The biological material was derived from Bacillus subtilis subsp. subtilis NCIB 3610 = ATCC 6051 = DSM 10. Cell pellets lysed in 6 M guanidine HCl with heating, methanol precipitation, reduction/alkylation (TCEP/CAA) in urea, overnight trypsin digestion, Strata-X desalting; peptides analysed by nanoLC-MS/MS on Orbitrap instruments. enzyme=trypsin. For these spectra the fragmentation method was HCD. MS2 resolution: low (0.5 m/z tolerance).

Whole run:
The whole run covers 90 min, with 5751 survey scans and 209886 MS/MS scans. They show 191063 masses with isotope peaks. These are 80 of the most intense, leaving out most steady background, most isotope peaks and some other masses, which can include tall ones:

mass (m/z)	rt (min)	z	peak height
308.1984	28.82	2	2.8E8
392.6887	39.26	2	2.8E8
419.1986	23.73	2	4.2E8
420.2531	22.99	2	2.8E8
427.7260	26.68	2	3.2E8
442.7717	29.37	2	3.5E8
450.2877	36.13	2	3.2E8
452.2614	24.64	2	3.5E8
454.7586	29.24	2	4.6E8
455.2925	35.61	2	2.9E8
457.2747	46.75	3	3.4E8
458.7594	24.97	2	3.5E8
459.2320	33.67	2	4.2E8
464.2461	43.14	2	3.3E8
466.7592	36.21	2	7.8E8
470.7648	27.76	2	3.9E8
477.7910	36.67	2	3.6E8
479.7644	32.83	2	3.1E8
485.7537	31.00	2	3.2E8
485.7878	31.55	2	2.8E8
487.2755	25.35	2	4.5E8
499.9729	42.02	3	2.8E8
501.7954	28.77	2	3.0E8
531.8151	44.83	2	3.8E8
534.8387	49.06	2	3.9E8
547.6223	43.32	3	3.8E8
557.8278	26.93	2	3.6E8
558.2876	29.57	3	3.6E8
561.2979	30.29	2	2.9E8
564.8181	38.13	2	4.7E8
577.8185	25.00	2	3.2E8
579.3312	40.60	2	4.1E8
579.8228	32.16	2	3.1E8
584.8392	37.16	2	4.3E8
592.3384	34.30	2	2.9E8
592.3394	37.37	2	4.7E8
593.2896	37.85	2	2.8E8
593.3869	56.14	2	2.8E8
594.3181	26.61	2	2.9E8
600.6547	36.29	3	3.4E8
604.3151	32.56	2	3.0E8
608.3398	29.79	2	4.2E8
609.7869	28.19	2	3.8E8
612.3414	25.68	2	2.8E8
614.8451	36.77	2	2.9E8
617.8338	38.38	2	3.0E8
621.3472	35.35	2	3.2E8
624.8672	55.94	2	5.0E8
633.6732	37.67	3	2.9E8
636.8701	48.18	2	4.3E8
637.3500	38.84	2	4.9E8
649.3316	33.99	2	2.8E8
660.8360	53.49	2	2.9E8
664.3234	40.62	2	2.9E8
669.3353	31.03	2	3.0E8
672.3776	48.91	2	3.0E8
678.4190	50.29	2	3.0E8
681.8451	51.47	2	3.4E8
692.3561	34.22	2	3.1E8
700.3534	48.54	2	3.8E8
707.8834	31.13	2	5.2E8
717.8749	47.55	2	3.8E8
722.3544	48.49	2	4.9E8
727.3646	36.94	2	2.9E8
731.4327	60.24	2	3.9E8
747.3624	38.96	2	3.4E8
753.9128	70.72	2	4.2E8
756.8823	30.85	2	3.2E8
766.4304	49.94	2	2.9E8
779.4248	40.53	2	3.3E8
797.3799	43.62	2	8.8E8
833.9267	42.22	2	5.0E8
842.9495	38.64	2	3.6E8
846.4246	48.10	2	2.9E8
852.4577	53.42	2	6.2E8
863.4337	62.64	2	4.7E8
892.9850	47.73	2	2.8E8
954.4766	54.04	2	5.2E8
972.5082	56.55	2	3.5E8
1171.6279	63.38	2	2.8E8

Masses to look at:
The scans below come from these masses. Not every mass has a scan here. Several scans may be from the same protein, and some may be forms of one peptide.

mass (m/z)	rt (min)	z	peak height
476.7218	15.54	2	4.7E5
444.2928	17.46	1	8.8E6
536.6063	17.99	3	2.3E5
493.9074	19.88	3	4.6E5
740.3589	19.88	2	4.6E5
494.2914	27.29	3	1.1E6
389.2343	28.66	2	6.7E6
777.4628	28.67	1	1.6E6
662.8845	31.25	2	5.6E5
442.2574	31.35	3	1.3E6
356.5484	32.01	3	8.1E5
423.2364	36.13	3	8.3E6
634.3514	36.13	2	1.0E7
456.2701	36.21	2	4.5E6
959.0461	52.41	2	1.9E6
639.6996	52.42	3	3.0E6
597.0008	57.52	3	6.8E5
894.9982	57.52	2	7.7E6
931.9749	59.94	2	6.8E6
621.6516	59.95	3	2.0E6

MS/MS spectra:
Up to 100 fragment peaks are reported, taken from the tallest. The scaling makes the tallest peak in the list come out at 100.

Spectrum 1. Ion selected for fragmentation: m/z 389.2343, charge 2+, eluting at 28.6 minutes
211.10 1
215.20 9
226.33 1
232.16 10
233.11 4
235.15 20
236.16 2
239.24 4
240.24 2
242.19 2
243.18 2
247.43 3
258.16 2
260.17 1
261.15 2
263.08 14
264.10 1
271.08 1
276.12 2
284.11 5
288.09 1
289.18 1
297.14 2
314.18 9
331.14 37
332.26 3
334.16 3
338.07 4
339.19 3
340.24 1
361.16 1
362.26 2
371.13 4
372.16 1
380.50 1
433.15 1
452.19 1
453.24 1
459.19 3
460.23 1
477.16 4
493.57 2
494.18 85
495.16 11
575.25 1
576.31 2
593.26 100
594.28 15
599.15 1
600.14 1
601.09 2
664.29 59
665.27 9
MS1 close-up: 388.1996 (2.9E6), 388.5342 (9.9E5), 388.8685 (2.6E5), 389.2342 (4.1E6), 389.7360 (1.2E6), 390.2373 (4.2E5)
Likeliest peptide: LAVYVGR
Certainty: firm
Runners-up: none
Protein: Putative teichuronic acid biosynthesis glycosyltransferase TuaC (tuaC, O32272)
Interpreted peaks: 232.16 y2 | 284.11 b3 | 314.18 y3-NH3 | 331.14 y3 | 477.16 y4-NH3 | 494.18 y4 | 495.16 y4 isotope | 576.31 y5-NH3 | 593.26 y5 | 594.28 y5 isotope | 664.29 y6 | 665.27 y6 isotope

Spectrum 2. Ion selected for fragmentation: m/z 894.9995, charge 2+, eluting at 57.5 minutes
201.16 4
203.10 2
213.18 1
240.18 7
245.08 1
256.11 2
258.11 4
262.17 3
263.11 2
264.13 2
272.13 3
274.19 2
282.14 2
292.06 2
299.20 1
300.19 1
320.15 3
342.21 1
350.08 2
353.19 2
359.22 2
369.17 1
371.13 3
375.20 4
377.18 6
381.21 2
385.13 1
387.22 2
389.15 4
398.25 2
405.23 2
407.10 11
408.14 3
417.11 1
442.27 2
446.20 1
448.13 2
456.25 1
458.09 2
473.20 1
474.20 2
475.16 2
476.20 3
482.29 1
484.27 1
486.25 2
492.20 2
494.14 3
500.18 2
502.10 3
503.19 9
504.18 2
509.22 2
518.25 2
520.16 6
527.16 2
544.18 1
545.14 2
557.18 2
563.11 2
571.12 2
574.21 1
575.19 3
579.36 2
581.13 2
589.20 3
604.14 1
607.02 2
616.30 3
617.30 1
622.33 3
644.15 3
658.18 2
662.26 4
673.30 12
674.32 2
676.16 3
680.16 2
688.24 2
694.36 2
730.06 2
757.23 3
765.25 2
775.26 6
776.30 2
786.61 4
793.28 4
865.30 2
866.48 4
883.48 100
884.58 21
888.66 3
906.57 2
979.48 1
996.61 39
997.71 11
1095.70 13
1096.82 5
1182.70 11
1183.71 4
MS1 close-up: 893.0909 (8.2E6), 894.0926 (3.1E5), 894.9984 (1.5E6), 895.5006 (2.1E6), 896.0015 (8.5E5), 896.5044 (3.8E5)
Likeliest peptide: LSGFDSSVLPIGIQLSR
Certainty: firm
Runners-up: none
Protein: Putative teichuronic acid biosynthesis glycosyltransferase TuaC (tuaC, O32272)
Interpreted peaks: 201.16 b2 | 240.18 b3-H2O | 258.11 b3 | 262.17 y2 | 375.20 y3 | 377.18 a4 | 486.25 y4-NH3 | 502.10 b5-H2O | 503.19 y4 | 504.18 y4 isotope | 520.16 b5 | 589.20 b6-H2O | 616.30 y5 | 617.30 y5 isotope | 673.30 y6 | 674.32 y6 isotope | 694.36 b7 | 775.26 b8-H2O | 776.30 b8-H2O isotope | 793.28 b8 | 866.48 y8-NH3 | 883.48 y8 | 884.58 y8 isotope | 906.57 b9 | 996.61 y9 | 997.71 y9 isotope | 1095.70 y10 | 1096.82 y10 isotope | 1182.70 y11 | 1183.71 y11 isotope

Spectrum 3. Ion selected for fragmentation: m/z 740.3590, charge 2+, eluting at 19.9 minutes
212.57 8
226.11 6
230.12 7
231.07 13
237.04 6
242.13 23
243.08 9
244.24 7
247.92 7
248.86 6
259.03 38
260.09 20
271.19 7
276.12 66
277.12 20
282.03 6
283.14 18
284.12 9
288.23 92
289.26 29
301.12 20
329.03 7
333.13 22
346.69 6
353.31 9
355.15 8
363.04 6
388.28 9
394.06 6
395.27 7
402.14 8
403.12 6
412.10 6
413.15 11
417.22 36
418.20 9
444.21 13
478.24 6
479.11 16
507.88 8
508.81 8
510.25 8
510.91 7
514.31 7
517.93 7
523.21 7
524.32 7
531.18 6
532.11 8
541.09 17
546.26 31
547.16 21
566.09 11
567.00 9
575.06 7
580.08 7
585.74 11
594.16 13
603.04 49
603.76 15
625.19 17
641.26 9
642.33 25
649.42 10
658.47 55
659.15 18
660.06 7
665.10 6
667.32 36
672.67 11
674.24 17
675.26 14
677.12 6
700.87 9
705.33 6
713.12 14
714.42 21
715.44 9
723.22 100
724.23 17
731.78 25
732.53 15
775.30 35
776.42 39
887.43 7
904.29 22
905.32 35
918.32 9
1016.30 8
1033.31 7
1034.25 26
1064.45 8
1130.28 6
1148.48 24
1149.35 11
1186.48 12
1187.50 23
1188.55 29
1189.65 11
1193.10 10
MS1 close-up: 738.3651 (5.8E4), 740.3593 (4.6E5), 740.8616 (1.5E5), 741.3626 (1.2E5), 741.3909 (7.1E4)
Likeliest peptide: FQGNEETKEEIR
Certainty: firm
Runners-up: none
Protein: Putative teichuronic acid biosynthesis glycosyltransferase TuaC (tuaC, O32272)
Interpreted peaks: 259.03 b2-NH3 | 271.19 y2-NH3 | 276.12 b2 | 288.23 y2 | 333.13 b3 | 388.28 y6++ | 417.22 y3 | 418.20 y3 isotope | 546.26 y4 | 603.04 y10++ | 667.32 y11++ | 674.24 y5 | 705.33 b6 | 775.30 y6 | 887.43 y7-NH3 | 1187.50 y10-NH3

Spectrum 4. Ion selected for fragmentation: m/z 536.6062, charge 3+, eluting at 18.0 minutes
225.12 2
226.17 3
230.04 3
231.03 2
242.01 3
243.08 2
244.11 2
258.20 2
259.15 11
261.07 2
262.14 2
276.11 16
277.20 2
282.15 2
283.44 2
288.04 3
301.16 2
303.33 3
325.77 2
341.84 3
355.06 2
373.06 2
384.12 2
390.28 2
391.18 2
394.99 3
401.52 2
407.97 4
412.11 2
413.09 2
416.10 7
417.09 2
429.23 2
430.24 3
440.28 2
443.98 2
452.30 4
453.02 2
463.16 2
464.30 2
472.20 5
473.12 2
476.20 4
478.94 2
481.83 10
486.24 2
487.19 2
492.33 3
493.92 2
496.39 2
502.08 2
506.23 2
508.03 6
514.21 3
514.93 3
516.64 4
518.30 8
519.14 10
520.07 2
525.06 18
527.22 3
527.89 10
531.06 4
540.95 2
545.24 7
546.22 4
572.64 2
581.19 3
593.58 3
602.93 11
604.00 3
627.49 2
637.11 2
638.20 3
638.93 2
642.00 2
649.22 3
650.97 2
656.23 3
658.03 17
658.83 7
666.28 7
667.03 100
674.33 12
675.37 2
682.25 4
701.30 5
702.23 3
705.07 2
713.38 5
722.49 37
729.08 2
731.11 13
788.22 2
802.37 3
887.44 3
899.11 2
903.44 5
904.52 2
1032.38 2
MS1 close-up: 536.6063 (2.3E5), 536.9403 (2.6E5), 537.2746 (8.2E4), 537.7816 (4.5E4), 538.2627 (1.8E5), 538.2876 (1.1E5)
Relative to scan 3, the neutral mass is about 128.09 Da heavier. The peaks in common include that scan's b2. Shifted by that mass, divided by the ion's charge: scan 3's y3 to 545.24 (y4 here), y4 to 674.33 (y5 here), y5 to 802.37 (y6 here), y6 to 903.44 (y7 here), y6++ to 452.30 (y7++ here).
Likeliest peptide: FQGNEETKEEIRK
Certainty: firm
Runners-up: none
Protein: Putative teichuronic acid biosynthesis glycosyltransferase TuaC (tuaC, O32272)
Interpreted peaks: 259.15 b2-NH3 | 276.11 b2 | 452.30 y7++ | 527.22 y4-H2O | 545.24 y4 | 581.19 y9++ | 658.03 y11-H2O++ | 667.03 y11++ | 674.33 y5 | 675.37 y5 isotope | 722.49 b12-H2O++ or y12-NH3++ | 731.11 y12++ or b12++ | 802.37 y6 | 903.44 y7 | 904.52 y7 isotope

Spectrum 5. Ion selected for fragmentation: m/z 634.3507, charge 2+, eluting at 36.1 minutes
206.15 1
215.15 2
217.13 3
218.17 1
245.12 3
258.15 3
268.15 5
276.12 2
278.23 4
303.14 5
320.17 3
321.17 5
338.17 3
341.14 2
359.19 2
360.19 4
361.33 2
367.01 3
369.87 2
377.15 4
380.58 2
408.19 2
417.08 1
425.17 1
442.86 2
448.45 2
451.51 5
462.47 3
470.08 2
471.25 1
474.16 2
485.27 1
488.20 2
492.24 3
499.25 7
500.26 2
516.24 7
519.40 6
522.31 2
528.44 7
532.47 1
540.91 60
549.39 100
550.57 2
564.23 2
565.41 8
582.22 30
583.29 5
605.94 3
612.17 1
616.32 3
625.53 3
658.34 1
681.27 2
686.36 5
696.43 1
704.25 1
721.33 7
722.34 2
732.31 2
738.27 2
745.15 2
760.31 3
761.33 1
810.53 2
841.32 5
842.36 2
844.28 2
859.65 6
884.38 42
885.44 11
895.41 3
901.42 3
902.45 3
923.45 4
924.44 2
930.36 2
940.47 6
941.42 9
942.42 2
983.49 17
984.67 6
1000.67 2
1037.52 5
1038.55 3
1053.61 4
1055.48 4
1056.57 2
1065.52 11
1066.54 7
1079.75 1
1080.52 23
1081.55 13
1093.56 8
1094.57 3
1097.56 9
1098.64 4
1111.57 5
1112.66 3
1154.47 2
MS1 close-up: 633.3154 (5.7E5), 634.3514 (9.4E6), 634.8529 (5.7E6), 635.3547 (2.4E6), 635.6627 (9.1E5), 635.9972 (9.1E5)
Likeliest peptide: GIPVYRPFYR
Certainty: firm
Runners-up: none
Protein: Putative teichuronic acid biosynthesis glycosyltransferase TuaC (tuaC, O32272)
Interpreted peaks: 268.15 b3 | 320.17 y2-H2O | 321.17 y2-NH3 | 338.17 y2 | 549.39 y8++ | 565.41 y4-NH3 | 582.22 y4 | 583.29 y4 isotope | 686.36 b6 | 721.33 y5-NH3 | 722.34 y5-NH3 isotope | 884.38 y6-NH3 | 885.44 y6-NH3 isotope | 901.42 y6 | 983.49 y7-NH3 | 984.67 y7-NH3 isotope | 1065.52 a9 | 1080.52 y8-NH3 | 1081.55 y8-NH3 isotope | 1093.56 b9 | 1094.57 b9 isotope | 1097.56 y8 | 1098.64 y8 isotope

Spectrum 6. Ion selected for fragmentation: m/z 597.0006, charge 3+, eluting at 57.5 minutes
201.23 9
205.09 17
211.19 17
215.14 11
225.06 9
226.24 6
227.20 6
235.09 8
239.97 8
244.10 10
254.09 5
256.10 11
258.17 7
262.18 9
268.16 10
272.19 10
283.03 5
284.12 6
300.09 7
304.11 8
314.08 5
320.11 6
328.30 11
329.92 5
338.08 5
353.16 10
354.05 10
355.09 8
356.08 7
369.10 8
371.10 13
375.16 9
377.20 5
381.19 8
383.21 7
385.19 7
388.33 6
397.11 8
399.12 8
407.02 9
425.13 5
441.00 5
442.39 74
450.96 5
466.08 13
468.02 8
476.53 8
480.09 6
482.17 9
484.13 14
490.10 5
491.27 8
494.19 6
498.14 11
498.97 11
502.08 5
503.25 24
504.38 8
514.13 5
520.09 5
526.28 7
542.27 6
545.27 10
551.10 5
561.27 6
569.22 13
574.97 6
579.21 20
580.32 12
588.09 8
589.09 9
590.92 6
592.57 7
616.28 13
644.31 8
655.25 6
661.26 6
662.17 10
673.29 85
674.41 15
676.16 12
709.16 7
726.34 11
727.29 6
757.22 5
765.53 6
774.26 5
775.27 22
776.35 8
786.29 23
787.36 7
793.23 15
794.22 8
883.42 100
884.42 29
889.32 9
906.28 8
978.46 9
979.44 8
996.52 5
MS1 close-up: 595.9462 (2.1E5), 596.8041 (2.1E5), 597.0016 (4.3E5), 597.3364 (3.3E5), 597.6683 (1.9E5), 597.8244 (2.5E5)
The same neutral mass as scan 2, in a different charge state and at about the same time. Shared peaks include that scan's b9, y2, y3, y4, y5, y6, y8 and y9.
Likeliest peptide: LSGFDSSVLPIGIQLSR
Certainty: firm
Runners-up: none
Protein: Putative teichuronic acid biosynthesis glycosyltransferase TuaC (tuaC, O32272)
Interpreted peaks: 258.17 b3 | 262.18 y2 | 375.16 y3 | 397.11 b8++ | 442.39 y8++ | 498.97 y9++ | 503.25 y4 | 504.38 y4 isotope | 520.09 b5 | 579.21 a6 | 616.28 y5 | 655.25 y6-H2O | 673.29 y6 | 674.41 y6 isotope | 676.16 b7-H2O | 775.27 b8-H2O | 776.35 b8-H2O isotope | 786.29 y7 | 787.36 y7 isotope | 793.23 b8 | 794.22 b8 isotope | 883.42 y8 | 884.42 y8 isotope | 906.28 b9 | 996.52 y9

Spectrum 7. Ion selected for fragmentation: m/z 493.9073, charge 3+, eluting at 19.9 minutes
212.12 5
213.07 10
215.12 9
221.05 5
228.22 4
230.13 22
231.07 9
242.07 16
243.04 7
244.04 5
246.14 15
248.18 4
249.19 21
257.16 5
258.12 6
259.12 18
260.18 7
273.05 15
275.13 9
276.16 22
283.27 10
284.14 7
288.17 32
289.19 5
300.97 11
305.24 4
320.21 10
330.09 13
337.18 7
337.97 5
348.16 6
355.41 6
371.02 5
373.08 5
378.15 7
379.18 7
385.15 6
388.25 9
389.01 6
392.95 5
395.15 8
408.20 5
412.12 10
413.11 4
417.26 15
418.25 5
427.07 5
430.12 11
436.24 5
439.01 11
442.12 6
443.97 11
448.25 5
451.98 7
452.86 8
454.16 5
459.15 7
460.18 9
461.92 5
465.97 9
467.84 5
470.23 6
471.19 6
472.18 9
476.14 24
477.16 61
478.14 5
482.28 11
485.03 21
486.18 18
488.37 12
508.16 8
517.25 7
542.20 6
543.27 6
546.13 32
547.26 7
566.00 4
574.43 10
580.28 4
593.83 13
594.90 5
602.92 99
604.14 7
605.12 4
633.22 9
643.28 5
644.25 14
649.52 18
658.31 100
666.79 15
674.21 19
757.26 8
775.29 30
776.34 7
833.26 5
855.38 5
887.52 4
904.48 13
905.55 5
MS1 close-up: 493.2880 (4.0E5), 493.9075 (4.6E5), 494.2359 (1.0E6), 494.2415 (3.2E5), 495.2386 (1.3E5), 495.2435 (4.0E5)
Same neutral mass as scan 3, in a different charge state and at about the same time. Shared peaks include scan 3's b2, y2, y3, y4, y5, y6, y6++ and y10++.
Likeliest peptide: FQGNEETKEEIR
Certainty: firm
Runners-up: none
Protein: Putative teichuronic acid biosynthesis glycosyltransferase TuaC (tuaC, O32272)
Interpreted peaks: 258.12 b2-H2O | 259.12 b2-NH3 or y6+++ | 276.16 b2 | 288.17 y2 | 388.25 y6++ | 417.26 y3 | 418.25 y3 isotope | 430.12 b4-NH3 | 452.86 y7++ | 517.25 y8++ | 546.13 y4 | 547.26 y4 isotope | 574.43 y9++ | 602.92 y10++ | 644.25 b11-H2O++ | 666.79 y11++ | 674.21 y5 | 775.29 y6 | 776.34 y6 isotope | 904.48 y7 | 905.55 y7 isotope

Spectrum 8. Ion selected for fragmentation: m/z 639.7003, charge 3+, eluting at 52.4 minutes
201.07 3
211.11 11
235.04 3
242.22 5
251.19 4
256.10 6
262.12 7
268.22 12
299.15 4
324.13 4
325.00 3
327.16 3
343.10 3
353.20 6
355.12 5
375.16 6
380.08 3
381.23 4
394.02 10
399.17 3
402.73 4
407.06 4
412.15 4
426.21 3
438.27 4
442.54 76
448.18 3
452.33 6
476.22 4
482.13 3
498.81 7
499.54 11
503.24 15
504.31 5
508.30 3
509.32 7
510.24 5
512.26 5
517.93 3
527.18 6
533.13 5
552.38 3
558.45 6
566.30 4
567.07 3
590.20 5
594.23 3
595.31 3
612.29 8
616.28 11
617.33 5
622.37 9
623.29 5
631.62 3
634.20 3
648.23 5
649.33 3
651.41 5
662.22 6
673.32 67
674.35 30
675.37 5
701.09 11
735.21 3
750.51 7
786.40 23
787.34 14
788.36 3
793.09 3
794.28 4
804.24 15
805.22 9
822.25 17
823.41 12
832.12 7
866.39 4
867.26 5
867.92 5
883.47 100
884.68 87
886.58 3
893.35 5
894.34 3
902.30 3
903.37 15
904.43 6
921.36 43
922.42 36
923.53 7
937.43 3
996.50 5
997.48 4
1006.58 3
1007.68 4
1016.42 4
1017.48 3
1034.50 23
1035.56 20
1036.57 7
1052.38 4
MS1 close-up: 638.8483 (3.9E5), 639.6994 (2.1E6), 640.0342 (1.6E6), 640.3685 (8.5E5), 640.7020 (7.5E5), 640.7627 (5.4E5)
Against scan 2, the neutral mass is about 128.09 Da heavier. The peaks in common include scan 2's y2, y3, y4, y5, y6, y8 and y9. Shifted by that mass: that scan's b5 to 648.23 (b6 here), b7 to 822.25 (b8 here), b8 to 921.36 (b9 here), b9 to 1034.50 (b10 here).
Likeliest peptide: KLSGFDSSVLPIGIQLSR
Certainty: firm
Runners-up: none
Protein: Putative teichuronic acid biosynthesis glycosyltransferase TuaC (tuaC, O32272)
Interpreted peaks: 262.12 y2 | 375.16 y3 | 394.02 y7++ | 442.54 y8++ | 503.24 y4 | 504.31 y4 isotope | 616.28 y5 | 617.33 y5 isotope | 648.23 b6 | 673.32 y6 | 674.35 y6 isotope | 735.21 b7 | 786.40 y7 | 787.34 y7 isotope | 804.24 b8-H2O | 805.22 b8-H2O isotope | 822.25 b8 | 883.47 y8 | 903.37 b9-H2O | 904.43 b9-H2O isotope | 921.36 b9 | 996.50 y9 | 997.48 y9 isotope | 1034.50 b10 | 1035.56 b10 isotope

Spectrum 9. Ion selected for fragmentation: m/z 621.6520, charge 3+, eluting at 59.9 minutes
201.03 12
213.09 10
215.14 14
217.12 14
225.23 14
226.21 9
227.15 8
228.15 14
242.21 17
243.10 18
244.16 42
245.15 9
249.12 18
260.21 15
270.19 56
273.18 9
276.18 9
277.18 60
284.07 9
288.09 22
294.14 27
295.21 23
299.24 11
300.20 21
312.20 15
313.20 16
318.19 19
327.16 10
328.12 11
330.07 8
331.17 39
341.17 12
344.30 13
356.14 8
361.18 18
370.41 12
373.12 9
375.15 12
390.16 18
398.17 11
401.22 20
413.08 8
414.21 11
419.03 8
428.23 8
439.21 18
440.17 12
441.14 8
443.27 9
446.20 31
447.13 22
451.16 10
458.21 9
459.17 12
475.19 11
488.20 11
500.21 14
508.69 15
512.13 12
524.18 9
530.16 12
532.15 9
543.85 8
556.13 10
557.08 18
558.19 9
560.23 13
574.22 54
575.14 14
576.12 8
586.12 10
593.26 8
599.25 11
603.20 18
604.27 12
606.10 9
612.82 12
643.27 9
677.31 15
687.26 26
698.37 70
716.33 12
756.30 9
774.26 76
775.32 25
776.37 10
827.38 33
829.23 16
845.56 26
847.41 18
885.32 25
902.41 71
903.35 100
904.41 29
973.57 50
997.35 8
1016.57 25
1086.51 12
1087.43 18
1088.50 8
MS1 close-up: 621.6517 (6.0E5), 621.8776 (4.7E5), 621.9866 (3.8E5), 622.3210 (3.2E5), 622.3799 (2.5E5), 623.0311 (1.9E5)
Likeliest peptide: GIFELSEAIESLQDSPK
Certainty: firm
Runners-up: none
Protein: Putative teichuronic acid biosynthesis glycosyltransferase TuaC (tuaC, O32272)
Interpreted peaks: 244.16 y2 | 318.19 b3 | 331.17 y3 | 446.20 y4 | 508.69 y9++ | 560.23 b5 | 574.22 y5 | 575.14 y5 isotope | 687.26 y6 | 774.26 y7 | 775.32 y7 isotope | 847.41 b8 | 903.35 y8 or y16++ | 1016.57 y9 | 1087.43 y10 | 1088.50 y10 isotope

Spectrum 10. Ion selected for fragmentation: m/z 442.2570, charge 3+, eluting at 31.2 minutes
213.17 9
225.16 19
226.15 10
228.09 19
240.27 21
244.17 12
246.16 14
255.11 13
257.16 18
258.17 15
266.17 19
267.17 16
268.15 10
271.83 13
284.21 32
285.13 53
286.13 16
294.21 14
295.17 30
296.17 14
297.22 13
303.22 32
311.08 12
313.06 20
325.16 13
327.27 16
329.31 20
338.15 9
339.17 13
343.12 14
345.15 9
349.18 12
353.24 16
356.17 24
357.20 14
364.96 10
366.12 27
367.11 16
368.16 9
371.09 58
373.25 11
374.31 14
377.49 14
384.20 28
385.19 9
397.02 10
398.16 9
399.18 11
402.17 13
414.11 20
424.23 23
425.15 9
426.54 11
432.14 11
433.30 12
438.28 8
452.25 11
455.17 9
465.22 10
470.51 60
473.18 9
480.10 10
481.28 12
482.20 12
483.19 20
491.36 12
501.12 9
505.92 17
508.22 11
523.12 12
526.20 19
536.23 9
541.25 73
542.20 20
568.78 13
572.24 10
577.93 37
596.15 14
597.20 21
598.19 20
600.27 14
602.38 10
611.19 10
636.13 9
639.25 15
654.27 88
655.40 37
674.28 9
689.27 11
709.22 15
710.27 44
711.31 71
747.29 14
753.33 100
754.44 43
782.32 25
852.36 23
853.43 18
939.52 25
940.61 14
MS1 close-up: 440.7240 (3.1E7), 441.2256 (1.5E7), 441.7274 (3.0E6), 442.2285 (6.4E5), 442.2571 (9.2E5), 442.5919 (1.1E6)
Likeliest peptide: AVGSASVVLAVSHK
Certainty: firm
Runners-up: none
Protein: Putative teichuronic acid biosynthesis glycosyltransferase TuaC (tuaC, O32272)
Interpreted peaks: 228.09 b3 | 284.21 y2 | 285.13 y8+++ | 371.09 y3 | 470.51 y9++ | 473.18 b6 | 505.92 y10++ | 541.25 y5 | 542.20 y5 isotope | 572.24 b7 | 577.93 y12++ | 654.27 y6 | 655.40 y6 isotope | 753.33 y7 | 754.44 y7 isotope | 852.36 y8 | 939.52 y9 | 940.61 y9 isotope

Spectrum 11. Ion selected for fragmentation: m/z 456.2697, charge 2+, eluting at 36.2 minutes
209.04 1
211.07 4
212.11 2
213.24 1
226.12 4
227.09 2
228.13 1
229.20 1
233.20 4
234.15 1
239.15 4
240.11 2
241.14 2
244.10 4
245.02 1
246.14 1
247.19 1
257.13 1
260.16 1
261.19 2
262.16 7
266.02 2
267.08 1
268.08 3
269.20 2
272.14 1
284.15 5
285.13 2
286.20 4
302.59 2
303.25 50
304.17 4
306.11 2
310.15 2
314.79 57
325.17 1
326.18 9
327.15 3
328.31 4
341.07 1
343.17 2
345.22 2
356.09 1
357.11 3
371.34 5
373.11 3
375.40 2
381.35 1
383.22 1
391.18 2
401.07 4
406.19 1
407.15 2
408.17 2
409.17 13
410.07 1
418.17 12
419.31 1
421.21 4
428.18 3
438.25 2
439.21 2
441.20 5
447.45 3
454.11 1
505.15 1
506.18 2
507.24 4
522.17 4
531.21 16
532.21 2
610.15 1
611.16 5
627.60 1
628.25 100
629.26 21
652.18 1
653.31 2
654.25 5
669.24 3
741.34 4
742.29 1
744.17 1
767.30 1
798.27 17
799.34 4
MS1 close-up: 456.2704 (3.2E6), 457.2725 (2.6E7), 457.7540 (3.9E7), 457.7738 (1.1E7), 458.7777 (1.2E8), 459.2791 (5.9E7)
Likeliest peptide: LGLPLDQR
Certainty: firm
Runners-up: none
Protein: Putative teichuronic acid biosynthesis glycosyltransferase TuaC (tuaC, O32272)
Interpreted peaks: 284.15 b3 | 303.25 y2 | 314.79 y5++ | 401.07 y3-NH3 | 418.17 y3 | 419.31 y3 isotope | 531.21 y4 | 532.21 y4 isotope | 628.25 y5 | 629.26 y5 isotope | 741.34 y6 | 742.29 y6 isotope | 798.27 y7 | 799.34 y7 isotope

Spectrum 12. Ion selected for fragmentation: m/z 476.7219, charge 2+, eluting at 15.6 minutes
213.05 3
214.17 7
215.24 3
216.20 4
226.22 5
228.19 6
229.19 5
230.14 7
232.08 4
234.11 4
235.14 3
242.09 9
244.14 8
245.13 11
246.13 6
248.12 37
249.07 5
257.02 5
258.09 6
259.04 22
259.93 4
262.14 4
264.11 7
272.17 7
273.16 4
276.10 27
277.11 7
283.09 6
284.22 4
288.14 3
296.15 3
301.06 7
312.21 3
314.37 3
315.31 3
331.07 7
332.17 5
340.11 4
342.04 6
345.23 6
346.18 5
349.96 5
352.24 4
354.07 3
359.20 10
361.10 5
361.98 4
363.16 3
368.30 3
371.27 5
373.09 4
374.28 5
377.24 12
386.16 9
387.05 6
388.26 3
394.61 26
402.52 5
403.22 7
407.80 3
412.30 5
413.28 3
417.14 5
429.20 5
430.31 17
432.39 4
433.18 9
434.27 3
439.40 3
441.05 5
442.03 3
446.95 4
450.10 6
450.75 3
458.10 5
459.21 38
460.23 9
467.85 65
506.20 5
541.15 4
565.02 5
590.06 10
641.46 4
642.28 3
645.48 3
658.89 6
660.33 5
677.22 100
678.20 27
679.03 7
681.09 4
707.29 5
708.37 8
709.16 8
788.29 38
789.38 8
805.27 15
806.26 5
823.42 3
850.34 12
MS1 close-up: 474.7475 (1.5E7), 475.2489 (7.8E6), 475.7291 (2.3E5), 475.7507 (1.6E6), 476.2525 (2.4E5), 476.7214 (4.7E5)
Likeliest peptide: FQGNEETK
Certainty: good
Runners-up: none
Protein: Putative teichuronic acid biosynthesis glycosyltransferase TuaC (tuaC, O32272)
Interpreted peaks: 248.12 y2 or a2 | 258.09 b2-H2O | 259.04 b2-NH3 | 276.10 b2 | 359.20 y3-H2O | 377.24 y3 | 429.20 b4-H2O | 467.85 p-H2O++ | 506.20 y4 | 677.22 y6 | 678.20 y6 isotope | 788.29 b7-H2O or y7-NH3 | 805.27 y7

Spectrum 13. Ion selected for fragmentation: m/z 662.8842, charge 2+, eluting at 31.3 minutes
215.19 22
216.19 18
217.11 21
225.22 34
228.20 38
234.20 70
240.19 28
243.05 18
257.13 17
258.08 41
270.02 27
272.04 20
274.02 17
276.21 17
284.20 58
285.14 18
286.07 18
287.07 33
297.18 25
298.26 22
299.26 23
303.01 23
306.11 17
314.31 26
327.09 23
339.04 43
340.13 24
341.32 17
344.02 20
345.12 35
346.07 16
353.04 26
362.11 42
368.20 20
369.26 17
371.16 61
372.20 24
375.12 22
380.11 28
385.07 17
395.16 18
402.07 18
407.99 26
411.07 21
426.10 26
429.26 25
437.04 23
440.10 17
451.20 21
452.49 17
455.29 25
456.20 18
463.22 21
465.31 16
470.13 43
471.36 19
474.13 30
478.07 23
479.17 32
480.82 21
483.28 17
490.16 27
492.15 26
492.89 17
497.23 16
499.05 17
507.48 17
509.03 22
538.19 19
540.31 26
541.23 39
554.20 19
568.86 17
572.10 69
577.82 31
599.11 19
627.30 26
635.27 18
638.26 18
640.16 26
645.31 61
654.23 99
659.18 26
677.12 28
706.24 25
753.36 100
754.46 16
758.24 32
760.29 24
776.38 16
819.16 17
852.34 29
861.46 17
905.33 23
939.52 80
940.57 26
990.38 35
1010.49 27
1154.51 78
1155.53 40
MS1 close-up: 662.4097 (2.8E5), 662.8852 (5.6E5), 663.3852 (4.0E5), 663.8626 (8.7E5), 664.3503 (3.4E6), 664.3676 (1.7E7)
Same neutral mass as scan 10, at another charge and at about the same time. Recurring here: scan 10's b7, y2, y3, y5, y7, y8, y9 and y12++.
Likeliest peptide: AVGSASVVLAVSHK
Certainty: firm
Runners-up: none
Protein: Putative teichuronic acid biosynthesis glycosyltransferase TuaC (tuaC, O32272)
Interpreted peaks: 228.20 b3 | 284.20 y2 | 297.18 b4-H2O | 368.20 b5-H2O or y7-H2O++ | 371.16 y3 | 470.13 y4 | 541.23 y5 | 554.20 b7-H2O | 572.10 b7 | 577.82 y12++ | 753.36 y7 | 754.46 y7 isotope | 852.34 y8 | 939.52 y9 | 940.57 y9 isotope | 1010.49 y10 | 1154.51 y12 | 1155.53 y12 isotope

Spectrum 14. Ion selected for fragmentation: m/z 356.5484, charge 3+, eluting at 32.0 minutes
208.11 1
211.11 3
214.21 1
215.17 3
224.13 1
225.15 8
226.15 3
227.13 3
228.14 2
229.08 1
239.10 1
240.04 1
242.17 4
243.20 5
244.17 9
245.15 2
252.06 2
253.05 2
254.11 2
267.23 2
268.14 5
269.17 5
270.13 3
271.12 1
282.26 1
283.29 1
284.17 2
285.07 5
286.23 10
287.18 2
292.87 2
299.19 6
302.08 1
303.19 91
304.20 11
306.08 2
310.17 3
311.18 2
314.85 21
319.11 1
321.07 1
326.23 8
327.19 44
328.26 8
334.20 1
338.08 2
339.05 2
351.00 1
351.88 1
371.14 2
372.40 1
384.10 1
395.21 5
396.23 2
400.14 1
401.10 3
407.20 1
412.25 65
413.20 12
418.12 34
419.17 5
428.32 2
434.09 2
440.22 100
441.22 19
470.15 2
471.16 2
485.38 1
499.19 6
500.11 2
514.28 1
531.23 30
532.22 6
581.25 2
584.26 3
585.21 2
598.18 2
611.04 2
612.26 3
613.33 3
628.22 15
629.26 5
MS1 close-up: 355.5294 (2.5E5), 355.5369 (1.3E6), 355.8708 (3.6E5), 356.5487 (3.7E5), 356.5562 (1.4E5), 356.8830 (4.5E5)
Compared with scan 11, the neutral mass is about 156.10 Da heavier. Shared peaks include that scan's y2, y3, y4, y5 and y5++. Moved by the same mass: that scan's b3 to 440.22 (b4 here).
Likeliest peptide: RLGLPLDQR
Certainty: firm
Runners-up: none
Protein: Putative teichuronic acid biosynthesis glycosyltransferase TuaC (tuaC, O32272)
Interpreted peaks: 242.17 a2 | 269.17 b5++ | 285.07 y2-H2O | 299.19 a3 | 303.19 y2 | 310.17 b3-NH3 | 314.85 y5++ | 327.19 b3 | 371.14 y6++ | 401.10 y3-NH3 | 418.12 y3 | 419.17 y3 isotope | 440.22 b4 | 441.22 b4 isotope | 531.23 y4 | 532.22 y4 isotope | 628.22 y5 | 629.26 y5 isotope

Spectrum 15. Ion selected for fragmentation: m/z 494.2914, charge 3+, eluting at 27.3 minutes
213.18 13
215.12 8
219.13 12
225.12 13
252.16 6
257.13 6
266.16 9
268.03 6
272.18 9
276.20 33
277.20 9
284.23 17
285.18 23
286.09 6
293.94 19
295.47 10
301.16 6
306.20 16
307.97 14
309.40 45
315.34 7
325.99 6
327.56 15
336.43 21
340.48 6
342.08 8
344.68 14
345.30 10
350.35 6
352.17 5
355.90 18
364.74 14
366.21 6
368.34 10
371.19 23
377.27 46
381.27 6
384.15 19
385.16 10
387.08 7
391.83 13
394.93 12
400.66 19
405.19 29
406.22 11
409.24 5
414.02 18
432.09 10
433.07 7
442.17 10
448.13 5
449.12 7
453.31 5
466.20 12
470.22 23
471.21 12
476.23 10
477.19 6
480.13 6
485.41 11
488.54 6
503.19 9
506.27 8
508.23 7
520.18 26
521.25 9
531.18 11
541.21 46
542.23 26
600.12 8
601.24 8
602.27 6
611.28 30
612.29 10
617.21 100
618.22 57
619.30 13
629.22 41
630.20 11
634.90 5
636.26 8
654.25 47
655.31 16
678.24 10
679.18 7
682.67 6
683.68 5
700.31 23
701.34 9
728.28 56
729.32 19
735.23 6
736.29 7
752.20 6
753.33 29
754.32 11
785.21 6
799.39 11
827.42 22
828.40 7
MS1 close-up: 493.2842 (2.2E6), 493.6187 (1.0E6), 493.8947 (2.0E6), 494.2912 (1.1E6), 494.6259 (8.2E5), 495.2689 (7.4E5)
Against scan 13, the neutral mass is about 156.10 Da heavier. Recurring here: scan 13's y2, y3, y4, y5 and y7. Shifted by that mass: scan 13's b3 to 384.15 (b4 here), b7 to 728.28 (b8 here).
Likeliest peptide: RAVGSASVVLAVSHK
Certainty: firm
Runners-up: none
Protein: Putative teichuronic acid biosynthesis glycosyltransferase TuaC (tuaC, O32272)
Interpreted peaks: 284.23 y2 | 364.74 b8++ | 371.19 y3 | 377.27 y7++ | 384.15 b4 | 470.22 y4 | 541.21 y5 | 611.28 b7-H2O | 612.29 b7-H2O isotope | 629.22 b7 | 630.20 b7 isotope | 636.26 y6-H2O | 654.25 y6 | 655.31 y6 isotope | 728.28 b8 | 729.32 b8 isotope | 753.33 y7 | 754.32 y7 isotope | 827.42 b9 | 828.40 b9 isotope

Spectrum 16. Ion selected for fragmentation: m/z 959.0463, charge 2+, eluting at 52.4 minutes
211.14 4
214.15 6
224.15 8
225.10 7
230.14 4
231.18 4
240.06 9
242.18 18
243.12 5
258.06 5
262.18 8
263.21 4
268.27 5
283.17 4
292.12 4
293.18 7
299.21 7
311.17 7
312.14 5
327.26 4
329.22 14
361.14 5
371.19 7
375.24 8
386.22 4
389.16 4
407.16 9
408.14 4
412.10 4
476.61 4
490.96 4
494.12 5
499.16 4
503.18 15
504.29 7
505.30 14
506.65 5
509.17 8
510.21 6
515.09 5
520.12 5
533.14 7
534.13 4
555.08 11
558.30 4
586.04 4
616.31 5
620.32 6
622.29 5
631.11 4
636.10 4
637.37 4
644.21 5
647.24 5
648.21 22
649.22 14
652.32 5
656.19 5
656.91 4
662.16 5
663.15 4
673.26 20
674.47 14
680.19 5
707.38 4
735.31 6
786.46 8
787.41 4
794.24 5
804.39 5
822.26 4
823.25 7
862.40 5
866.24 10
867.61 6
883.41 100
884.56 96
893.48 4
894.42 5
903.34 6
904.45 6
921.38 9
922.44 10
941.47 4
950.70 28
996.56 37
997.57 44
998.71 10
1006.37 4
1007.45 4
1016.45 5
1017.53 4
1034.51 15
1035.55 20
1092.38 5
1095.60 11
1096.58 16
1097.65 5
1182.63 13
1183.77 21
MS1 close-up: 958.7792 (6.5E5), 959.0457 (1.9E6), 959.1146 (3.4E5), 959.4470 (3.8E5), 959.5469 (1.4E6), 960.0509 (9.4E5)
The same neutral mass as scan 8, in a different charge state and at about the same time. The peaks in common include that scan's y2, y3, y4, y5, y6, y7, y8 and y9.
Likeliest peptide: KLSGFDSSVLPIGIQLSR
Certainty: firm
Runners-up: none
Protein: Putative teichuronic acid biosynthesis glycosyltransferase TuaC (tuaC, O32272)
Interpreted peaks: 214.15 a2 | 224.15 b2-H2O | 242.18 b2 | 262.18 y2 | 311.17 b3-H2O | 329.22 b3 | 375.24 y3 | 386.22 b4 | 503.18 y4 | 504.29 y4 isotope | 505.30 a5 | 533.14 b5 | 616.31 y5 | 620.32 a6 | 648.21 b6 | 673.26 y6 | 707.38 a7 | 735.31 b7 | 786.46 y7 | 787.41 y7 isotope | 794.24 a8 | 804.39 b8-H2O | 822.26 b8 | 883.41 y8 | 903.34 b9-H2O | 921.38 b9 | 996.56 y9 | 1016.45 b10-H2O | 1034.51 b10 | 1095.60 y10 | 1182.63 y11

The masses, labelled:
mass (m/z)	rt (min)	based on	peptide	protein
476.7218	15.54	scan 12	FQGNEETK	tuaC
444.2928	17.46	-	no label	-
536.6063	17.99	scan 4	FQGNEETKEEIRK	tuaC
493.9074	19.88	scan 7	FQGNEETKEEIR	tuaC
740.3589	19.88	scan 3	FQGNEETKEEIR	tuaC
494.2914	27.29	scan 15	RAVGSASVVLAVSHK	tuaC
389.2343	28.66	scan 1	LAVYVGR	tuaC
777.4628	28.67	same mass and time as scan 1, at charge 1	LAVYVGR	tuaC
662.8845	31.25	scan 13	AVGSASVVLAVSHK	tuaC
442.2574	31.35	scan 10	AVGSASVVLAVSHK	tuaC
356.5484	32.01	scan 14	RLGLPLDQR	tuaC
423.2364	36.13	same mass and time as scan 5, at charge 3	GIPVYRPFYR	tuaC
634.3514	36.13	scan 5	GIPVYRPFYR	tuaC
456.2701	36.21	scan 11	LGLPLDQR	tuaC
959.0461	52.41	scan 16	KLSGFDSSVLPIGIQLSR	tuaC
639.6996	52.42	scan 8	KLSGFDSSVLPIGIQLSR	tuaC
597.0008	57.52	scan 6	LSGFDSSVLPIGIQLSR	tuaC
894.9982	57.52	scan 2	LSGFDSSVLPIGIQLSR	tuaC
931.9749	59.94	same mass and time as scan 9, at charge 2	GIFELSEAIESLQDSPK	tuaC
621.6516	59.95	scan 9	GIFELSEAIESLQDSPK	tuaC

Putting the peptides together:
- Scans 1, 2, 3, 4, 5, 6, 7, 8, 9, 10, 11, 12, 13, 14, 15 and 16: 12 peptides of Putative teichuronic acid biosynthesis glycosyltransferase TuaC (tuaC, O32272). These scans cover residues 70-79, 160-174, 181-227 and 233-249 of its 389 residues.